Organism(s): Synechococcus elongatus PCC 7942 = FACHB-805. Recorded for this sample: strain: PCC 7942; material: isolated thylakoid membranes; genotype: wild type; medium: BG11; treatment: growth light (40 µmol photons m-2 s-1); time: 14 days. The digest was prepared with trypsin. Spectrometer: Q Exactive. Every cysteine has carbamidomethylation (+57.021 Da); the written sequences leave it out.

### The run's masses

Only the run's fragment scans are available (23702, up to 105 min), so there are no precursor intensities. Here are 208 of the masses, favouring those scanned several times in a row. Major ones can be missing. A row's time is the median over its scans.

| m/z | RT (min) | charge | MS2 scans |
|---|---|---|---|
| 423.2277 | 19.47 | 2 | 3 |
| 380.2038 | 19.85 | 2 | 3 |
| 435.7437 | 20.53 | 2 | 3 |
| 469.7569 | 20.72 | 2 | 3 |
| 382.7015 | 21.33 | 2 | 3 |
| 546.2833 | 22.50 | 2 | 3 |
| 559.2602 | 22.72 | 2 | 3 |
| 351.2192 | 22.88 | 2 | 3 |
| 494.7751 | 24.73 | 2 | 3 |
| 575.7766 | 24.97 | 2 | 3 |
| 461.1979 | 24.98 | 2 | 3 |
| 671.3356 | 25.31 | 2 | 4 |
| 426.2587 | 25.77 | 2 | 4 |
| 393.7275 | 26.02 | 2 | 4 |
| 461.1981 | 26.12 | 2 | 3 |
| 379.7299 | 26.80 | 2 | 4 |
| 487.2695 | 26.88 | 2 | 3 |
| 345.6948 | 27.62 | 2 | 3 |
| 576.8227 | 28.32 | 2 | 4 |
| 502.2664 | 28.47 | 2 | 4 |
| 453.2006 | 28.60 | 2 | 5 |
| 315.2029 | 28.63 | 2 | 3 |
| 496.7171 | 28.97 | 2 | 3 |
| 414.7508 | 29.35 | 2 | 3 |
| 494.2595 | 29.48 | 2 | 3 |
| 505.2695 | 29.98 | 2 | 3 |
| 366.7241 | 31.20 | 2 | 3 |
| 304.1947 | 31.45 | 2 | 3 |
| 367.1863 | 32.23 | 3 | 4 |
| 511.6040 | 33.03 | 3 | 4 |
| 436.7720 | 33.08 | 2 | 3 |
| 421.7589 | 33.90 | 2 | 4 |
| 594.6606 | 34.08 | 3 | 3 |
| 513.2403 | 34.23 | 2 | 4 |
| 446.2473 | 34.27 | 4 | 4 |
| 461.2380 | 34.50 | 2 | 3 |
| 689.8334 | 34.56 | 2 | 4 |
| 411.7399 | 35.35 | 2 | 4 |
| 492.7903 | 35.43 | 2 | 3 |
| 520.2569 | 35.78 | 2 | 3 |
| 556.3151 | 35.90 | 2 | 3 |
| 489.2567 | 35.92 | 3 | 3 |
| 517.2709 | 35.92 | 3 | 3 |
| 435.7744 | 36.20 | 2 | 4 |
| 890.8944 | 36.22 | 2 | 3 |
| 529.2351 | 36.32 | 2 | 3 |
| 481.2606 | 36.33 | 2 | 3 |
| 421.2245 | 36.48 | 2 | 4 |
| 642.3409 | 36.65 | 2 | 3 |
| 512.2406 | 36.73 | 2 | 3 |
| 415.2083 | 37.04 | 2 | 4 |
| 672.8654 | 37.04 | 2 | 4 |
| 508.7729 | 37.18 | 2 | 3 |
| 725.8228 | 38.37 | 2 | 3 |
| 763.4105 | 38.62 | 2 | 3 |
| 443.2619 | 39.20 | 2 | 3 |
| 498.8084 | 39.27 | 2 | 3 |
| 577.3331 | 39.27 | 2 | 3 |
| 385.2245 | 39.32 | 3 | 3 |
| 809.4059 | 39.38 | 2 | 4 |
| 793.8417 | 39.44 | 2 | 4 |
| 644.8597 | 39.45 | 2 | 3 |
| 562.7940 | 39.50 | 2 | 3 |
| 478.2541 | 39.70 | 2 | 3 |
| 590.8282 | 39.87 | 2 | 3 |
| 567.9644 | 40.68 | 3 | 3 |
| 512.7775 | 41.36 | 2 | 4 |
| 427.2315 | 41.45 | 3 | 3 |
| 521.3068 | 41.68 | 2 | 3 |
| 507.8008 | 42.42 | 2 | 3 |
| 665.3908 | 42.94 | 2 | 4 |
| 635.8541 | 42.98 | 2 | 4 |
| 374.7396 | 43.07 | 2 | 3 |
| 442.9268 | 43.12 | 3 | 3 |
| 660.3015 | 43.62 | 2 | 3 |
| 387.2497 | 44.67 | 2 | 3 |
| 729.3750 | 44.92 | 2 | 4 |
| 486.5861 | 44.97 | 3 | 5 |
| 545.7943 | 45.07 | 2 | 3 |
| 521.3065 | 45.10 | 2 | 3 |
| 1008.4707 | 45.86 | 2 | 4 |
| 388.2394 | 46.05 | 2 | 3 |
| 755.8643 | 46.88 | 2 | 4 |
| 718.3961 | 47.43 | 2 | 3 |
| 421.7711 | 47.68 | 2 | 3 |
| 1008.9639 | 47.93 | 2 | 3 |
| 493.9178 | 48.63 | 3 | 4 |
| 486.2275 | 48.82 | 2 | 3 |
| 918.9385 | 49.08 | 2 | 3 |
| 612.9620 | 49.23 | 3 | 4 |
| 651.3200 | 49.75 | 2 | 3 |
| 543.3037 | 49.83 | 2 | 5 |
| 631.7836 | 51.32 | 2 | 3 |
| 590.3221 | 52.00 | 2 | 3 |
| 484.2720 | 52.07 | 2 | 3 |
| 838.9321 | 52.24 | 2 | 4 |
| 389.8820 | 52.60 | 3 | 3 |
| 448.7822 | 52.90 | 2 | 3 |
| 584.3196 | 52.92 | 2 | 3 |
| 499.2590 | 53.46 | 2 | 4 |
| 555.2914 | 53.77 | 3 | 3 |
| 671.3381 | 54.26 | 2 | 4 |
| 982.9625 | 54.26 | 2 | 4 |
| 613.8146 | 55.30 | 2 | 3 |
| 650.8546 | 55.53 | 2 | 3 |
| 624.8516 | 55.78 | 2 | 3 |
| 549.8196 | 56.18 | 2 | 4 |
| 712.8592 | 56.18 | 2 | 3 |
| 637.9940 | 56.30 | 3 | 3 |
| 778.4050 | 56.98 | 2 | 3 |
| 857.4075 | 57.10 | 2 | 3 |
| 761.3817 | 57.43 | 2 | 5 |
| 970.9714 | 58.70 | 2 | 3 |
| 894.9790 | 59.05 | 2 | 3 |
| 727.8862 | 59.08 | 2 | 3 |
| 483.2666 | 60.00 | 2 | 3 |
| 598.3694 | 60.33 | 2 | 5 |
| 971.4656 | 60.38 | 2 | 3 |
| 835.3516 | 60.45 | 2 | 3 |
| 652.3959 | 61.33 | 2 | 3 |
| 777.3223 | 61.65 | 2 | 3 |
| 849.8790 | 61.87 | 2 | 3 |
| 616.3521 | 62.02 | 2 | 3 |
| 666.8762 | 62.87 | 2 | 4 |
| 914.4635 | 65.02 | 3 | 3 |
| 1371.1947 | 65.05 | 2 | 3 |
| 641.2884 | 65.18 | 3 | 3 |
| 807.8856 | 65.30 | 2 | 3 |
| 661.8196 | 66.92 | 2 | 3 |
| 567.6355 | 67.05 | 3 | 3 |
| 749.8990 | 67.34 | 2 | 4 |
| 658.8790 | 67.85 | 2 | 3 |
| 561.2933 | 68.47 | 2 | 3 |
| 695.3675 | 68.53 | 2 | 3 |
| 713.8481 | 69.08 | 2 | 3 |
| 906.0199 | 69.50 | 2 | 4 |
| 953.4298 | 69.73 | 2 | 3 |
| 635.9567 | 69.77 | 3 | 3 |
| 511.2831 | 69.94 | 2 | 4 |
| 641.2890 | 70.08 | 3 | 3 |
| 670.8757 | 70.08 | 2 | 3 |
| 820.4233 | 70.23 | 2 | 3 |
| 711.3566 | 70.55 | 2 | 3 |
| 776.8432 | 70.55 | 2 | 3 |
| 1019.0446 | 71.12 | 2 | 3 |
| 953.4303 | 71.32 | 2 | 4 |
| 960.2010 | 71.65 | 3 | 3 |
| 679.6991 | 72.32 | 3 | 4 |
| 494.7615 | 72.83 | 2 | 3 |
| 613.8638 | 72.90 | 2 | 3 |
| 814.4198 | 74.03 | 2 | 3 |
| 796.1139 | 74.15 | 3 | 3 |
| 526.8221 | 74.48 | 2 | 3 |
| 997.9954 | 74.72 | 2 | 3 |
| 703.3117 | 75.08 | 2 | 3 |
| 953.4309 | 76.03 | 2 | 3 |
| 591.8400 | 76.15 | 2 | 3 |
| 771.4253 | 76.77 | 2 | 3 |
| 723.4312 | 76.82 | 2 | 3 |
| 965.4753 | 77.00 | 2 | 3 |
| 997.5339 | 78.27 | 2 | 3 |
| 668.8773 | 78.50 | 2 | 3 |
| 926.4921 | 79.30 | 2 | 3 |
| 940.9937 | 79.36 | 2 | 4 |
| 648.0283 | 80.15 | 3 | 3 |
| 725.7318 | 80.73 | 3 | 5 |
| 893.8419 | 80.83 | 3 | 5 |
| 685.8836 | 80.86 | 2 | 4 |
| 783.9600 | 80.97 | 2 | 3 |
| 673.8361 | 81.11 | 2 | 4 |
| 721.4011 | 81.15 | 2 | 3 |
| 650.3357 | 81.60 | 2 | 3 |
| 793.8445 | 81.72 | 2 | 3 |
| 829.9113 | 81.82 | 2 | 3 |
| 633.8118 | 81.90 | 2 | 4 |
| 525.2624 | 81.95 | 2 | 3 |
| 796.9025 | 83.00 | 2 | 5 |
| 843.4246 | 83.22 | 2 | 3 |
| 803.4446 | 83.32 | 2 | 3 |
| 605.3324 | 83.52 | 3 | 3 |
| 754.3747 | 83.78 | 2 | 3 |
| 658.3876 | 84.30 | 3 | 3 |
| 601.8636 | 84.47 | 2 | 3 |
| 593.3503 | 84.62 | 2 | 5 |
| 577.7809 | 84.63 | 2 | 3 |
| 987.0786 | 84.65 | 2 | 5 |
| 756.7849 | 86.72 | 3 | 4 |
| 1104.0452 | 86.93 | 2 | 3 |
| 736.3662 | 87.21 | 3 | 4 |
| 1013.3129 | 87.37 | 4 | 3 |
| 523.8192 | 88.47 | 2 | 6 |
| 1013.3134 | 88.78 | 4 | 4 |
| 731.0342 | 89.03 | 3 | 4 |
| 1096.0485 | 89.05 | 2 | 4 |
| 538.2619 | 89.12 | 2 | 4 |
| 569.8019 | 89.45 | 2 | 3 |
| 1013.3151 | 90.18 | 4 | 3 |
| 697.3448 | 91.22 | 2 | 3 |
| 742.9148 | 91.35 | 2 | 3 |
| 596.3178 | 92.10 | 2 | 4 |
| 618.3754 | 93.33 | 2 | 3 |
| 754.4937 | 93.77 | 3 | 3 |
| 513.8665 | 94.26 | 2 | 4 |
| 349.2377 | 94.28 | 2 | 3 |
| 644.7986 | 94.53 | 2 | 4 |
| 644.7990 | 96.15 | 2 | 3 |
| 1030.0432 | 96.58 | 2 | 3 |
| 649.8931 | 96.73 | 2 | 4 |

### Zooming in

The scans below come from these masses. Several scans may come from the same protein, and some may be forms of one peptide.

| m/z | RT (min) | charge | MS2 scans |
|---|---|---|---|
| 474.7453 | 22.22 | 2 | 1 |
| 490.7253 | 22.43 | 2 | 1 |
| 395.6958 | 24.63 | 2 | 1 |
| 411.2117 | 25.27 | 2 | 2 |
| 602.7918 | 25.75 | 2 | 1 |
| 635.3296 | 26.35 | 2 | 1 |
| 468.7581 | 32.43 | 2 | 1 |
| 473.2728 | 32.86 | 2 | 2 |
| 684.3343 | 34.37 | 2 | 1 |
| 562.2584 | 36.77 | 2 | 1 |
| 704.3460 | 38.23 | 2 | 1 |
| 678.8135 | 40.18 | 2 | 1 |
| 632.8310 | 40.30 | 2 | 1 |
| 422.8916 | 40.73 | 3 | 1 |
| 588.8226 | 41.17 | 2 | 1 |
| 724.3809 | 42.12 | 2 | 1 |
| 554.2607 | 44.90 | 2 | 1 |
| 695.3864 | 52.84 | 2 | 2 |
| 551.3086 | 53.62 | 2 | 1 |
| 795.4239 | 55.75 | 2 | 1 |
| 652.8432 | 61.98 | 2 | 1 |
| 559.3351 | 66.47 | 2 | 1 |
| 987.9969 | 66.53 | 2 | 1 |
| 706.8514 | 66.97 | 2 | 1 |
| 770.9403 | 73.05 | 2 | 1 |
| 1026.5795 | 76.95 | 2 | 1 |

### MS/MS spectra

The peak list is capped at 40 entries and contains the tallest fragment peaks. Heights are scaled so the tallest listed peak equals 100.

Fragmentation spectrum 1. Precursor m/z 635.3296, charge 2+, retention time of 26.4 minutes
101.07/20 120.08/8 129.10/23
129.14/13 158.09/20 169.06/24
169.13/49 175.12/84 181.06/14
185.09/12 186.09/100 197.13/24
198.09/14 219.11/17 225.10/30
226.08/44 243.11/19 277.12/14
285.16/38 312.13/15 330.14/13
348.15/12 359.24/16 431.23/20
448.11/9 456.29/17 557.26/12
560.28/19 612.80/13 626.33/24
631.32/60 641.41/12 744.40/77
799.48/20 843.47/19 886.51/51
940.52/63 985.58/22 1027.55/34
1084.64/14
Interpretation: QNSPVLAEQQR - very high, 99%
Peak annotations: 175.12 is y1 | 431.23 is y3 | 560.28 is y4 | 631.32 is y5 | 744.40 is y6 | 843.47 is y7 | 940.52 is y8 | 1027.55 is y9 | 243.11 is b2 | 330.14 is b3 | 158.09 is y1-17 | 225.10 is b2-18 | 226.08 is b2-17 | 312.13 is b3-18 | 101.07 is a1 | 626.33 is precursor-18^2 | 169.13 is internal PV-28 | 185.09 is internal SP | 197.13 is internal PV

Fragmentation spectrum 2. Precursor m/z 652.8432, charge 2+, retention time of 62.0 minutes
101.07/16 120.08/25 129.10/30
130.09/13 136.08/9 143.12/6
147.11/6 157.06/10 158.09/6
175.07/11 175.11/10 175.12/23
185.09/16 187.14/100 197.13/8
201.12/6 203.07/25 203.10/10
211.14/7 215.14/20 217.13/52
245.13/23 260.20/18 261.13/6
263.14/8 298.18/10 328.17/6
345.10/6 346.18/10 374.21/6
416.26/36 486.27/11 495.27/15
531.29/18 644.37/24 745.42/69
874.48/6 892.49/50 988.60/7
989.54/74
Interpretation: SDLPFTLDQLR - very high, 99%
Peak annotations: 175.12 is y1 | 416.26 is y3 | 531.29 is y4 | 644.37 is y5 | 745.42 is y6 | 892.49 is y7 | 989.54 is y8 | 495.27 is y8^2 | 203.07 is b2 | 158.09 is y1-17 | 874.48 is y7-18 | 486.27 is y8-18^2 | 175.07 is a2 | 187.14 is internal TL-28 | 197.13 is internal TL-18 | 211.14 is internal LP | 215.14 is internal TL | 217.13 is internal PF-28 | 245.13 is internal PF | 328.17 is internal PFT-18 | 346.18 is internal PFT | 101.07 is immonium Q | 120.08 is immonium F

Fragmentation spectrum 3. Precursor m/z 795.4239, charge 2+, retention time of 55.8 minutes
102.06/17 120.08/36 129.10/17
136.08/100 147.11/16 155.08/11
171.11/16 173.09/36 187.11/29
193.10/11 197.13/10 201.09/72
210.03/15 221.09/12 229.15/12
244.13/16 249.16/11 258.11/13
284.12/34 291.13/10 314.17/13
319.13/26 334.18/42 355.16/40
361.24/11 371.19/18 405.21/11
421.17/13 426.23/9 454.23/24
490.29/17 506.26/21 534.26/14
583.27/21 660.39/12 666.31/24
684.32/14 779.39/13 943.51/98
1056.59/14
Interpretation: AELGYIPADAVETIK - very high, 99%
Peak annotations: 147.11 is y1 | 361.24 is y3 | 490.29 is y4 | 660.39 is y6 | 943.51 is y9 | 1056.59 is y10 | 201.09 is b2 | 314.17 is b3 | 371.19 is b4 | 534.26 is b5 | 129.10 is y1-18 | 173.09 is a2 | 506.26 is a5 | 171.11 is internal LG | 193.10 is internal GY-28 | 221.09 is internal GY | 258.11 is internal ADA | 284.12 is internal PAD | 334.18 is internal LGY | 355.16 is internal PADA | 454.23 is internal PADAV | 583.27 is internal PADAVE | 102.06 is immonium E | 136.08 is immonium Y

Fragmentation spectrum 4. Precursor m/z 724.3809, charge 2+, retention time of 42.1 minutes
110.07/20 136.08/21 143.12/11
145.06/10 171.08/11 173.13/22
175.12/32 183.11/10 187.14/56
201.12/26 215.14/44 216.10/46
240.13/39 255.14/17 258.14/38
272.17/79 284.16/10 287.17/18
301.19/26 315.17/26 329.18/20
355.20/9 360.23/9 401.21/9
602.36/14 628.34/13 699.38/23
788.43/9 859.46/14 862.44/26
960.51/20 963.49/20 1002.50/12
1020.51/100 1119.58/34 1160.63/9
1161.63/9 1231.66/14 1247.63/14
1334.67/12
Interpretation: ISGAVGTYANIEPR - very high, 99%
Peak annotations: 175.12 is y1 | 272.17 is y2 | 401.21 is y3 | 628.34 is y5 | 699.38 is y6 | 862.44 is y7 | 963.49 is y8 | 1020.51 is y9 | 1119.58 is y10 | 1247.63 is y12 | 1334.67 is y13 | 201.12 is b2 | 258.14 is b3 | 329.18 is b4 | 255.14 is y2-17 | 1002.50 is y9-18 | 183.11 is b2-18 | 240.13 is b3-18 | 173.13 is a2 | 301.19 is a4 | 145.06 is internal SG | 216.10 is internal SGA | 315.17 is internal SGAV | 136.08 is immonium Y
Looks chimeric with: TLASLTAADLEGKR [z=2] - 215.14 is b2 | 360.23 is y3 | 602.36 is y5 | 788.43 is y7 | 859.46 is y8 | 960.51 is y9 | 1160.63 is y11 | 1231.66 is y12

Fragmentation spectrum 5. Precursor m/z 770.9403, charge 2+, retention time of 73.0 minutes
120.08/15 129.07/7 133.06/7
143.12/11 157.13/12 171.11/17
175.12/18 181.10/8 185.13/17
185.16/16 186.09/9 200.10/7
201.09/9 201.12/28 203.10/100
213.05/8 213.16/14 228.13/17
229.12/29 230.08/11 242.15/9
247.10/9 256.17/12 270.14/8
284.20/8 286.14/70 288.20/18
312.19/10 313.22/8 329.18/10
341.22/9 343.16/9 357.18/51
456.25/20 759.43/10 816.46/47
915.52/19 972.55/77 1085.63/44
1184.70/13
Interpretation: DLGAVLGVGGTLAELR - very high, 99%
Peak annotations: 175.12 is y1 | 288.20 is y2 | 759.43 is y7 | 816.46 is y8 | 915.52 is y9 | 972.55 is y10 | 1085.63 is y11 | 1184.70 is y12 | 229.12 is b2 | 286.14 is b3 | 357.18 is b4 | 456.25 is b5 | 201.12 is a2 | 329.18 is a4 | 129.07 is internal GA | 143.12 is internal LG-28 | 157.13 is internal LA-28 | 171.11 is internal LG | 185.13 is internal LA | 185.16 is internal VL-28 | 201.09 is internal AE | 213.16 is internal VL | 228.13 is internal GAV | 242.15 is internal LGA | 284.20 is internal AVL | 341.22 is internal LGAV

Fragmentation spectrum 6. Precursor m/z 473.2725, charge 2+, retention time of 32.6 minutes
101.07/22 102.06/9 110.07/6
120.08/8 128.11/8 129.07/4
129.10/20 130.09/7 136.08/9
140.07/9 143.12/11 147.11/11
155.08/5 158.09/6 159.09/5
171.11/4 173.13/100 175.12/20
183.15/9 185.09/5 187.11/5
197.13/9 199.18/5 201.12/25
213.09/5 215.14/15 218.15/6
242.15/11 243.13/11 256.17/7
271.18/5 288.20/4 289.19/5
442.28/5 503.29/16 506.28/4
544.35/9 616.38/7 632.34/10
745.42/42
Interpretation: TVEIQSIR - very high, 99%
Peak annotations: 175.12 is y1 | 288.20 is y2 | 503.29 is y4 | 616.38 is y5 | 745.42 is y6 | 201.12 is b2 | 158.09 is y1-17 | 271.18 is y2-17 | 173.13 is a2 | 215.14 is internal EI-28 | 242.15 is internal IQ | 243.13 is internal EI | 101.07 is immonium Q | 102.06 is immonium E

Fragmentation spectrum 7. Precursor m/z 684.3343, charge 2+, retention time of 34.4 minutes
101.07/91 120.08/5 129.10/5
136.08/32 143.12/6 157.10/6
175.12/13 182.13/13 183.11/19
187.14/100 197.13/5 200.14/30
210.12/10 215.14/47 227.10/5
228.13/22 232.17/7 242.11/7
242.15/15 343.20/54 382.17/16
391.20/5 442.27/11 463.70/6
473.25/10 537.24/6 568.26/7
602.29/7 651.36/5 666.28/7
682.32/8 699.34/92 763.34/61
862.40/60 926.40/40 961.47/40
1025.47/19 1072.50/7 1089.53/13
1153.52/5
Interpretation: TLQVYPENM(+15.99)TR - very high, 99%
Peak annotations: 175.12 is y1 | 537.24 is y4 | 666.28 is y5 | 763.34 is y6 | 382.17 is y6^2 | 926.40 is y7 | 463.70 is y7^2 | 1025.47 is y8 | 1153.52 is y9 | 215.14 is b2 | 343.20 is b3 | 442.27 is b4 | 473.25 is y4-64 | 602.29 is y5-64 | 699.34 is y6-64 | 862.40 is y7-64 | 961.47 is y8-64 | 1089.53 is y9-64 | 568.26 is y9-18^2 | 197.13 is b2-18 | 187.14 is a2 | 200.14 is internal QV-28 | 227.10 is internal PE | 228.13 is internal QV | 242.15 is internal LQ | 391.20 is internal QVY | 101.07 is immonium Q | 136.08 is immonium Y

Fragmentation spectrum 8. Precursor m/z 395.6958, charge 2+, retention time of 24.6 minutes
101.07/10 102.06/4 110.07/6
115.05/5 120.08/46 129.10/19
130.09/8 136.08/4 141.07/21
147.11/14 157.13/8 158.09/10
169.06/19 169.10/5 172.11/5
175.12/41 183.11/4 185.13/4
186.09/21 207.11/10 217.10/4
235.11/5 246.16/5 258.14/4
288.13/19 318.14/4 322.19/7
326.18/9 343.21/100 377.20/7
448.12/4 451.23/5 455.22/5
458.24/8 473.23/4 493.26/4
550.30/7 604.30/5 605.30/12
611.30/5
Interpretation: ANFDPAR - very high, 99%
Peak annotations: 175.12 is y1 | 246.16 is y2 | 343.21 is y3 | 458.24 is y4 | 605.30 is y5 | 186.09 is b2 | 326.18 is y3-17 | 169.06 is b2-17 | 158.09 is a2 | 169.10 is internal PA | 120.08 is immonium F

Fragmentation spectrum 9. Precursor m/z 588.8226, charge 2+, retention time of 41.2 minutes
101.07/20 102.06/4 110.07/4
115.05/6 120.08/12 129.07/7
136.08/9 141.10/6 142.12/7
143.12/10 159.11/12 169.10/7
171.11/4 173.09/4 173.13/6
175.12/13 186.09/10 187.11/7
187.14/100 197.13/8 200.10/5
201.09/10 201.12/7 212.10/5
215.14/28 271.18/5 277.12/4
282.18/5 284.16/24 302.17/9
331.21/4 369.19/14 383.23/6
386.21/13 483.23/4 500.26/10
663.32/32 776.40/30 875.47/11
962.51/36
Interpretation: TLSVIYNPNR - very high, 99%
Peak annotations: 175.12 is y1 | 386.21 is y3 | 500.26 is y4 | 663.32 is y5 | 776.40 is y6 | 875.47 is y7 | 962.51 is y8 | 215.14 is b2 | 302.17 is b3 | 369.19 is y3-17 | 483.23 is y4-17 | 197.13 is b2-18 | 284.16 is b3-18 | 383.23 is b4-18 | 187.14 is a2 | 159.11 is internal SV-28 | 169.10 is internal SV-18 | 173.13 is internal LS-28 | 187.11 is internal SV | 201.12 is internal LS | 212.10 is internal NP | 136.08 is immonium Y

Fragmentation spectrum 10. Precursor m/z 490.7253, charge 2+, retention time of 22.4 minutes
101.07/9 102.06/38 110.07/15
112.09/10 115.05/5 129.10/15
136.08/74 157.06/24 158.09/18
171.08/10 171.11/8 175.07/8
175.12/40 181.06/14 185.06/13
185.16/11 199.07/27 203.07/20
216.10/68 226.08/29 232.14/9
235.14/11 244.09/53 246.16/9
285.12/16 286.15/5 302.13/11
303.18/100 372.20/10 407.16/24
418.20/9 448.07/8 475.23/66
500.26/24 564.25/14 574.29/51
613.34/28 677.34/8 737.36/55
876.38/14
Interpretation: NEYVGDAGR - very high, 99%
Peak annotations: 175.12 is y1 | 232.14 is y2 | 303.18 is y3 | 418.20 is y4 | 475.23 is y5 | 574.29 is y6 | 737.36 is y7 | 244.09 is b2 | 407.16 is b3 | 158.09 is y1-17 | 286.15 is y3-17 | 226.08 is b2-18 | 216.10 is a2 | 102.06 is immonium E | 112.09 is immonium R-17 | 136.08 is immonium Y

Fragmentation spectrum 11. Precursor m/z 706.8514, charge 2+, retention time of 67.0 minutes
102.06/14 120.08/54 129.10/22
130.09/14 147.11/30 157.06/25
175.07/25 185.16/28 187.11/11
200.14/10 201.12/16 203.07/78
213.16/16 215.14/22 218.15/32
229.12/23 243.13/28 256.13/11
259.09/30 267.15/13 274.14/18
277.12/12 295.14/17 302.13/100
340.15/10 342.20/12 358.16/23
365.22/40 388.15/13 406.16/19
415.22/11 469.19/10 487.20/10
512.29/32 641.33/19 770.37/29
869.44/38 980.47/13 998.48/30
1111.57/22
Interpretation: SDVLEVEEFFAK - very high, 99%
Peak annotations: 147.11 is y1 | 218.15 is y2 | 365.22 is y3 | 512.29 is y4 | 641.33 is y5 | 770.37 is y6 | 869.44 is y7 | 998.48 is y8 | 1111.57 is y9 | 203.07 is b2 | 302.13 is b3 | 415.22 is b4 | 129.10 is y1-18 | 130.09 is y1-17 | 200.14 is y2-18 | 201.12 is y2-17 | 980.47 is y8-18 | 175.07 is a2 | 274.14 is a3 | 185.16 is internal VL-28 | 213.16 is internal VL | 215.14 is internal LE-28 | 229.12 is internal EV | 243.13 is internal LE | 259.09 is internal EE | 267.15 is internal FF-28 | 277.12 is internal EF | 295.14 is internal FF | 340.15 is internal EVE-18 | 342.20 is internal VLE | 358.16 is internal EVE | 388.15 is internal EEF-18 | 406.16 is internal EEF | 487.20 is internal EVEE | 102.06 is immonium E | 120.08 is immonium F

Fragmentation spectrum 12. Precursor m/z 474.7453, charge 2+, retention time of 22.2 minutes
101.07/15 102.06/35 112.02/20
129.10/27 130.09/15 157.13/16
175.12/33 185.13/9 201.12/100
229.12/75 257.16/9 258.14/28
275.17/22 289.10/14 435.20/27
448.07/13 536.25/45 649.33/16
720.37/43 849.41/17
Interpretation: VEALTCQK - very high, 99%
Peak annotations: 275.17 is y2 | 435.20 is y3 | 536.25 is y4 | 649.33 is y5 | 720.37 is y6 | 849.41 is y7 | 229.12 is b2 | 129.10 is y1-18 | 130.09 is y1-17 | 257.16 is y2-18 | 258.14 is y2-17 | 201.12 is a2 | 157.13 is internal AL-28 | 185.13 is internal AL | 289.10 is internal CQ | 101.07 is immonium Q | 102.06 is immonium E

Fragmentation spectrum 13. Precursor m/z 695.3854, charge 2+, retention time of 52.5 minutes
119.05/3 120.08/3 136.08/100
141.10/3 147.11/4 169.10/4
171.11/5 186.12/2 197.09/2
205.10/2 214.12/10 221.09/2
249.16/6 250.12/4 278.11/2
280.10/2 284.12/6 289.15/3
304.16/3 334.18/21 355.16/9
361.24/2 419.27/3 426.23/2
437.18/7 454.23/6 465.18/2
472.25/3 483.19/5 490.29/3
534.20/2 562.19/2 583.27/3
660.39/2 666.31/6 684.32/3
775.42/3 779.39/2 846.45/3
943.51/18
Compared with scan 3, this peptide measures about 200.08 Da lighter. Shared peaks include scan 3's y1, y3, y4, y6 and y9. Moved by the same mass: scan 3's b4 to 171.11 (b2 here), b5 to 334.18 (b3 here).
Interpretation: LGYIPADAVETIK - very high, 99%
Peak annotations: 147.11 is y1 | 361.24 is y3 | 490.29 is y4 | 660.39 is y6 | 775.42 is y7 | 846.45 is y8 | 943.51 is y9 | 472.25 is y9^2 | 171.11 is b2 | 334.18 is b3 | 141.10 is internal PA-28 | 169.10 is internal PA | 221.09 is internal GY | 284.12 is internal PAD | 355.16 is internal PADA | 454.23 is internal PADAV | 583.27 is internal PADAVE | 136.08 is immonium Y

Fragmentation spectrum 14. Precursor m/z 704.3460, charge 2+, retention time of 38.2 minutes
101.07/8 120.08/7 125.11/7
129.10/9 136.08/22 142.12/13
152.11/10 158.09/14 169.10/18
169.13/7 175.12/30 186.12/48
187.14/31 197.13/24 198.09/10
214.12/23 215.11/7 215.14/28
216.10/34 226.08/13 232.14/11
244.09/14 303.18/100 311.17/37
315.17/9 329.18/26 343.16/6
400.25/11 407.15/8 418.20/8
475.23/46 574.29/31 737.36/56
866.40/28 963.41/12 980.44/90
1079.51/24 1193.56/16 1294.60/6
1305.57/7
Relative to scan 10, the neutral mass is about 427.24 Da heavier. Shared peaks include that scan's y1, y2, y3, y4, y5, y6 and y7.
Interpretation: LTNVNEYVGDAGR - very high, 99%
Peak annotations: 175.12 is y1 | 232.14 is y2 | 303.18 is y3 | 418.20 is y4 | 475.23 is y5 | 574.29 is y6 | 737.36 is y7 | 866.40 is y8 | 980.44 is y9 | 1079.51 is y10 | 1193.56 is y11 | 1294.60 is y12 | 215.14 is b2 | 329.18 is b3 | 158.09 is y1-17 | 215.11 is y2-17 | 963.41 is y9-17 | 197.13 is b2-18 | 311.17 is b3-18 | 187.14 is a2 | 186.12 is internal NV-28 | 198.09 is internal TN-18 | 214.12 is internal NV | 216.10 is internal TN | 226.08 is internal NE-18 | 244.09 is internal NE | 315.17 is internal TNV | 343.16 is internal VNE | 407.15 is internal NEY | 136.08 is immonium Y

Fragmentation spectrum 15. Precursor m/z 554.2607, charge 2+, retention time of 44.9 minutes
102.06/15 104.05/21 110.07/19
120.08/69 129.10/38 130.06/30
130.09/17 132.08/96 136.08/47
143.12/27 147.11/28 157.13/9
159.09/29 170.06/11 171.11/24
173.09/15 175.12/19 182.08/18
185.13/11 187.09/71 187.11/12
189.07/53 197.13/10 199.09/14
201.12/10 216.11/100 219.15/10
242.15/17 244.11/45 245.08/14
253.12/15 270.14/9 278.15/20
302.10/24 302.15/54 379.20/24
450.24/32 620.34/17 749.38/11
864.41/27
Interpretation: GWDEGIATMK - very high, 99%
Peak annotations: 147.11 is y1 | 278.15 is y2 | 379.20 is y3 | 450.24 is y4 | 620.34 is y6 | 749.38 is y7 | 864.41 is y8 | 244.11 is b2 | 129.10 is y1-18 | 130.09 is y1-17 | 216.11 is a2 | 242.15 is internal GIA | 302.10 is internal DEG | 102.06 is immonium E | 104.05 is immonium M | 159.09 is immonium W

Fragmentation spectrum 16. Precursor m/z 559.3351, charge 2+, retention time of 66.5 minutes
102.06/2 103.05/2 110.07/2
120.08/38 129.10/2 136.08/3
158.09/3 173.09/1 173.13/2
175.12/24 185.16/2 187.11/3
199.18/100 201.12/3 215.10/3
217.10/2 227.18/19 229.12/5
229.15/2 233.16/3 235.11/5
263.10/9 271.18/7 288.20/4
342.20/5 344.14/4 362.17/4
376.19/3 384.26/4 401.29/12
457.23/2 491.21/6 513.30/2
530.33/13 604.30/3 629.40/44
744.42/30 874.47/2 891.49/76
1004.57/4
Interpretation: LIFDVELIR - very high, 99%
Peak annotations: 175.12 is y1 | 288.20 is y2 | 401.29 is y3 | 530.33 is y4 | 629.40 is y5 | 744.42 is y6 | 891.49 is y7 | 1004.57 is y8 | 227.18 is b2 | 158.09 is y1-17 | 271.18 is y2-17 | 384.26 is y3-17 | 513.30 is y4-17 | 874.47 is y7-17 | 199.18 is a2 | 187.11 is internal DV-28 | 201.12 is internal VE-28 | 215.10 is internal DV | 229.12 is internal VE | 235.11 is internal FD-28 | 263.10 is internal FD | 342.20 is internal VEL | 344.14 is internal DVE | 362.17 is internal FDV | 376.19 is internal IFD | 457.23 is internal DVEL | 491.21 is internal FDVE | 102.06 is immonium E | 120.08 is immonium F

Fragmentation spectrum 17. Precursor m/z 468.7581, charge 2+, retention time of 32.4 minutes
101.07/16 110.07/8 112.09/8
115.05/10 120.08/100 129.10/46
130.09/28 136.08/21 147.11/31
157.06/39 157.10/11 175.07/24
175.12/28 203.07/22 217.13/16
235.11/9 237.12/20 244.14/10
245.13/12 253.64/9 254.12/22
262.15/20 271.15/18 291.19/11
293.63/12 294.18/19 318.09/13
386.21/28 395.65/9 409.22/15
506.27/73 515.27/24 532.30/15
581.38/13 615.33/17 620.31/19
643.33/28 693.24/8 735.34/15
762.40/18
Interpretation: NRPFQFK - high, 95%
Peak annotations: 147.11 is y1 | 294.18 is y2 | 271.15 is b2 | 515.27 is b4 | 643.33 is b5 | 129.10 is y1-18 | 130.09 is y1-17 | 254.12 is b2-17 | 615.33 is a5 | 101.07 is immonium Q | 112.09 is immonium R-17 | 120.08 is immonium F
Looks chimeric with: SDDNPFSR [z=2] - 175.12 is y1 | 203.07 is b2 | 262.15 is y2 | 318.09 is b3 | 409.22 is y3 | 506.27 is y4 | 620.31 is y5 | 735.34 is y6

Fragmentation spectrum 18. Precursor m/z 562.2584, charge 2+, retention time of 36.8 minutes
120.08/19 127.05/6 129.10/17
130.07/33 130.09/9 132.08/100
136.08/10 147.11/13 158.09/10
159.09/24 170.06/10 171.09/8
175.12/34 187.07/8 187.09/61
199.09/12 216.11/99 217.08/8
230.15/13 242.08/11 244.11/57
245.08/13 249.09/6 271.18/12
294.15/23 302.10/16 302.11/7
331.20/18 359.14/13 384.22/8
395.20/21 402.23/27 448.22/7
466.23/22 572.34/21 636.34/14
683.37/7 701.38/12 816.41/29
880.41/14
Against scan 15, this peptide measures about 16.00 Da heavier. Recurring here: scan 15's b2 and y1. Moved by the same mass: scan 15's y2 to 294.15, y3 to 395.20, y4 to 466.23, y6 to 636.34, y8 to 880.41.
Interpretation: GWDEGIATM(+15.99)K - very high, 99%
Peak annotations: 147.11 is y1 | 294.15 is y2 | 395.20 is y3 | 466.23 is y4 | 636.34 is y6 | 880.41 is y8 | 244.11 is b2 | 359.14 is b3 | 129.10 is y1-18 | 130.09 is y1-17 | 230.15 is y2-64 | 331.20 is y3-64 | 402.23 is y4-64 | 448.22 is y4-18 | 572.34 is y6-64 | 701.38 is y7-64 | 816.41 is y8-64 | 216.11 is a2 | 302.10 is internal DEG | 159.09 is immonium W

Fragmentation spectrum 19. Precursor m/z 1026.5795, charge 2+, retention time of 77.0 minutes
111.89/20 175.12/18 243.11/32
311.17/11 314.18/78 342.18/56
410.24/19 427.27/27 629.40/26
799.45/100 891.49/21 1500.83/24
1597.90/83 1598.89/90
Against scan 16, this peptide measures about 934.49 Da heavier. Shared peaks include that scan's y1, y5 and y7.
Interpretation: GAGGVIPPNATLIFDVELIR - high, 90%
Peak annotations: 175.12 is y1 | 629.40 is y5 | 891.49 is y7 | 1500.83 is y13 | 1597.90 is y14 | 799.45 is y14^2 | 243.11 is b4 | 342.18 is b5 | 314.18 is a5 | 1598.89 is y14 iso1

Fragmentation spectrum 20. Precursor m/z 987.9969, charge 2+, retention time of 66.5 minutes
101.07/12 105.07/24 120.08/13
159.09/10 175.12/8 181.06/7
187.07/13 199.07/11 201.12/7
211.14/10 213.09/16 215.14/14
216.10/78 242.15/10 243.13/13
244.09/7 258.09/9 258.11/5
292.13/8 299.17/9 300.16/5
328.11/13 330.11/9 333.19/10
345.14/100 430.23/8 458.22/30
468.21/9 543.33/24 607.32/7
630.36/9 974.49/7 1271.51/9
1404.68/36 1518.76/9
Interpretation: SQEILPDFATENSPLWK - very high, 99%
Peak annotations: 333.19 is y2 | 543.33 is y4 | 630.36 is y5 | 974.49 is y8 | 1404.68 is y12 | 216.10 is b2 | 345.14 is b3 | 458.22 is b4 | 199.07 is b2-17 | 328.11 is b3-17 | 430.23 is a4 | 211.14 is internal LP | 213.09 is internal PD | 215.14 is internal EI-28 | 243.13 is internal EI | 244.09 is internal EN | 258.11 is internal QE | 101.07 is immonium Q | 120.08 is immonium F | 159.09 is immonium W

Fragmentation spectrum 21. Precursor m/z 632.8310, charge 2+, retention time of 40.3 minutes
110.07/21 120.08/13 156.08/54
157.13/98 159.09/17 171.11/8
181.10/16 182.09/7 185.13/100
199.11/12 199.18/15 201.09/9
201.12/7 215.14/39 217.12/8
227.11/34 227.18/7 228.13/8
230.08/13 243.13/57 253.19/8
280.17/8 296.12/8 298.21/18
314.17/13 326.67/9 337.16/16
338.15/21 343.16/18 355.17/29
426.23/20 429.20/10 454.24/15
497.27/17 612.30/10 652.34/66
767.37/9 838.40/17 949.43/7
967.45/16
Interpretation: ALIEADPTVQAH - very high, 99%
Peak annotations: 156.08 is y1 | 227.11 is y2 | 355.17 is y3 | 454.24 is y4 | 652.34 is y6 | 326.67 is y6^2 | 767.37 is y7 | 838.40 is y8 | 967.45 is y9 | 185.13 is b2 | 298.21 is b3 | 337.16 is y3-18 | 338.15 is y3-17 | 949.43 is y9-18 | 157.13 is a2 | 171.11 is internal PT-28 | 181.10 is internal PT-18 | 199.11 is internal PT | 199.18 is internal LI-28 | 201.09 is internal EA | 201.12 is internal TV | 215.14 is internal IE-28 | 227.18 is internal LI | 228.13 is internal VQ | 243.13 is internal IE | 314.17 is internal IEA | 426.23 is internal PTVQ | 429.20 is internal IEAD | 497.27 is internal PTVQA | 110.07 is immonium H

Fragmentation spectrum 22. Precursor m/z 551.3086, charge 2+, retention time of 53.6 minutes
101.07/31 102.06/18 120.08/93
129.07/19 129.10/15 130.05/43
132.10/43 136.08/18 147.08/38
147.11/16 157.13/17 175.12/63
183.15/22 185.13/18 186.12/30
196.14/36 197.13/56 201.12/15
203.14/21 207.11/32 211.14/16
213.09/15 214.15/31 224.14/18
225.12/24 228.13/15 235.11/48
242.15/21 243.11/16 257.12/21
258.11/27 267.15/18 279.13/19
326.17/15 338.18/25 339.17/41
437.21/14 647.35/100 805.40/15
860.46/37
Interpretation: QLNVPLFDR - high, 95%
Peak annotations: 175.12 is y1 | 437.21 is y3 | 647.35 is y5 | 860.46 is y7 | 242.15 is b2 | 224.14 is b2-18 | 225.12 is b2-17 | 338.18 is b3-18 | 339.17 is b3-17 | 101.07 is a1 | 214.15 is a2 | 183.15 is internal PL-28 | 197.13 is internal VP | 211.14 is internal PL | 228.13 is internal LN | 120.08 is immonium F

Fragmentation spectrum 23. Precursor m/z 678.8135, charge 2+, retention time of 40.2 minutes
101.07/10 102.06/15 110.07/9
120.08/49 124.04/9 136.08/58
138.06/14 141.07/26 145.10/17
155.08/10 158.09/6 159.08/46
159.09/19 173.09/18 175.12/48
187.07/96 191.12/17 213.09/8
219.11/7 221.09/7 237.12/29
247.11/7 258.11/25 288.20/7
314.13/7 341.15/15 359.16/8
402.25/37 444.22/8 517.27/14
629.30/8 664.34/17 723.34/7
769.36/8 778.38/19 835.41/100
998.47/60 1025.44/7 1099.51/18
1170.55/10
Interpretation: none found

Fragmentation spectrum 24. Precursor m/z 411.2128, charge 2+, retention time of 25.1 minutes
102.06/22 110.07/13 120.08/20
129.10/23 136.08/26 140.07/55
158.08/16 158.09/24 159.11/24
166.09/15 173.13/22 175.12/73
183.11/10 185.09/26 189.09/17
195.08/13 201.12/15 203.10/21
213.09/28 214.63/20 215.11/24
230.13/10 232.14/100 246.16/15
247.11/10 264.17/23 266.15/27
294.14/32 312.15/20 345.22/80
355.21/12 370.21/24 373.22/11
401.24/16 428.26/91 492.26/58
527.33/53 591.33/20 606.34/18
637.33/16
Interpretation: ETVM(+15.99)IGR - high, 95%
Peak annotations: 175.12 is y1 | 232.14 is y2 | 345.22 is y3 | 492.26 is y4 | 591.33 is y5 | 158.09 is y1-17 | 215.11 is y2-17 | 428.26 is y4-64 | 527.33 is y5-64 | 213.09 is b2-18 | 312.15 is b3-18 | 102.06 is a1 | 203.10 is a2 | 173.13 is internal TV-28 | 183.11 is internal TV-18 | 201.12 is internal TV | 247.11 is internal VM(+15.99)

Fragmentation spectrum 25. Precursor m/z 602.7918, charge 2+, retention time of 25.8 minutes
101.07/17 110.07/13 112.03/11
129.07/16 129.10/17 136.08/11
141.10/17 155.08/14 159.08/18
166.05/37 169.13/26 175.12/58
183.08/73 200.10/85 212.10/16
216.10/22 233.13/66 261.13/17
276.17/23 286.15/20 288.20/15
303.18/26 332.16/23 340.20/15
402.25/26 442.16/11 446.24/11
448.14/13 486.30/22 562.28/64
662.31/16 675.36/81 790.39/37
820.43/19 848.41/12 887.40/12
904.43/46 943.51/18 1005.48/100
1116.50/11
Interpretation: AQTNDLCVQR - very high, 99%
Peak annotations: 175.12 is y1 | 303.18 is y2 | 402.25 is y3 | 562.28 is y4 | 675.36 is y5 | 790.39 is y6 | 904.43 is y7 | 1005.48 is y8 | 200.10 is b2 | 286.15 is y2-17 | 887.40 is y7-17 | 1116.50 is y9-17 | 183.08 is b2-17 | 216.10 is internal TN | 101.07 is immonium Q

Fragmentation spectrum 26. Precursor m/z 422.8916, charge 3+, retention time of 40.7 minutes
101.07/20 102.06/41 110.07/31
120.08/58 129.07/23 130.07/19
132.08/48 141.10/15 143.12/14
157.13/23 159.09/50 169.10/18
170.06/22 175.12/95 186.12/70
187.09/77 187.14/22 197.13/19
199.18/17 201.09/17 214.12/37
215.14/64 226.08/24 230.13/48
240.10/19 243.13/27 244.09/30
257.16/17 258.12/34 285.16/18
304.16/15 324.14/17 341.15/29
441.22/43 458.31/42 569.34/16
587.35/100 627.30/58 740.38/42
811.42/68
Interpretation: LENVALWHER - very high, 99%
Peak annotations: 175.12 is y1 | 304.16 is y2 | 441.22 is y3 | 627.30 is y4 | 740.38 is y5 | 811.42 is y6 | 243.13 is b2 | 215.14 is a2 | 285.16 is internal NVA | 102.06 is immonium E | 110.07 is immonium H | 159.09 is immonium W

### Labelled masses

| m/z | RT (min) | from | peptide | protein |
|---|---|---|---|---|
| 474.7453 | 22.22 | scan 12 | VEALTCQK | Adenylosuccinate lyase (Q31RH2) |
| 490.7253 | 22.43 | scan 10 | NEYVGDAGR | Adenylosuccinate lyase (Q31RH2) |
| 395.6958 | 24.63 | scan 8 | ANFDPAR | Adenylosuccinate lyase (Q31RH2) |
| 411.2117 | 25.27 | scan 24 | ETVM(+15.99)IGR | Adenylosuccinate lyase (Q31RH2) |
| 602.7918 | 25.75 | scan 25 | AQTNDLCVQR | rbcR |
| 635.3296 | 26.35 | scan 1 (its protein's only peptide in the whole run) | QNSPVLAEQQR | AB hydrolase-1 domain-containing protein (Q31RL8) (rests on one peptide) |
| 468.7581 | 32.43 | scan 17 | NRPFQFK | Peptidyl-prolyl cis-trans isomerase (Q31KN5) |
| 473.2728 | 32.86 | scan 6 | TVEIQSIR | truB |
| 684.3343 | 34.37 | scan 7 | TLQVYPENM(+15.99)TR | Adenylosuccinate lyase (Q31RH2) |
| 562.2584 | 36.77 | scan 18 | GWDEGIATM(+15.99)K | Peptidyl-prolyl cis-trans isomerase (Q31KN5) |
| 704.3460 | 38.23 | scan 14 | LTNVNEYVGDAGR | Adenylosuccinate lyase (Q31RH2) |
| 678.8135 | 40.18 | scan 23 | unknown | - |
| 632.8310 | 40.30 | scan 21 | ALIEADPTVQAH | Adenylosuccinate lyase (Q31RH2) |
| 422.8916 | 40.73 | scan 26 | LENVALWHER | Adenylosuccinate lyase (Q31RH2) |
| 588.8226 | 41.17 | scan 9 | TLSVIYNPNR | rbcR |
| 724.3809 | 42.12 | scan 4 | ISGAVGTYANIEPR | Adenylosuccinate lyase (Q31RH2) |
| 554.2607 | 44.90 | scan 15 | GWDEGIATMK | Peptidyl-prolyl cis-trans isomerase (Q31KN5) |
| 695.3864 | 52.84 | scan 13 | LGYIPADAVETIK | Adenylosuccinate lyase (Q31RH2) |
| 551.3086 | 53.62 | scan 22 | QLNVPLFDR | rbcR |
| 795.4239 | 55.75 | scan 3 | AELGYIPADAVETIK | Adenylosuccinate lyase (Q31RH2) |
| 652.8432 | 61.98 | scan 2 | SDLPFTLDQLR | rbcR |
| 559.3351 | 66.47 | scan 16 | LIFDVELIR | Peptidyl-prolyl cis-trans isomerase (Q31KN5) |
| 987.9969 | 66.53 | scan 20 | SQEILPDFATENSPLWK | rbcR |
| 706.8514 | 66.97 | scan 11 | SDVLEVEEFFAK | Adenylosuccinate lyase (Q31RH2) |
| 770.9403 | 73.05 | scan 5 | DLGAVLGVGGTLAELR | truB |
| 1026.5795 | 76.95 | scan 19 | GAGGVIPPNATLIFDVELIR | Peptidyl-prolyl cis-trans isomerase (Q31KN5) |

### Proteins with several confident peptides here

- Scans 2, 9, 20, 22 and 25: 5 peptides of A LysR family protein (rbcR, Q99QJ5). These scans cover residues 2-12, 47-55, 268-287 and 297-313 of its 329 residues.
- Scans 3, 4, 7, 8, 10, 11, 12, 13, 14, 21, 24 and 26: 12 peptides of Adenylosuccinate lyase (Synpcc7942_0315, Q31RH2). These scans cover residues 35-49, 52-58, 74-86, 133-139, 180-201, 246-257, 292-301, 333-343 and 392-403 of its 431 residues.
- Scans 5 and 6: 2 peptides of tRNA pseudouridine synthase B (truB, Q8KIY0). These scans cover residues 145-152 and 182-197 of its 294 residues.
- Scans 15, 16, 17, 18 and 19: 4 peptides of Peptidyl-prolyl cis-trans isomerase (Synpcc7942_2354, Q31KN5). These scans cover residues 109-115, 124-133 and 152-171 of its 174 residues.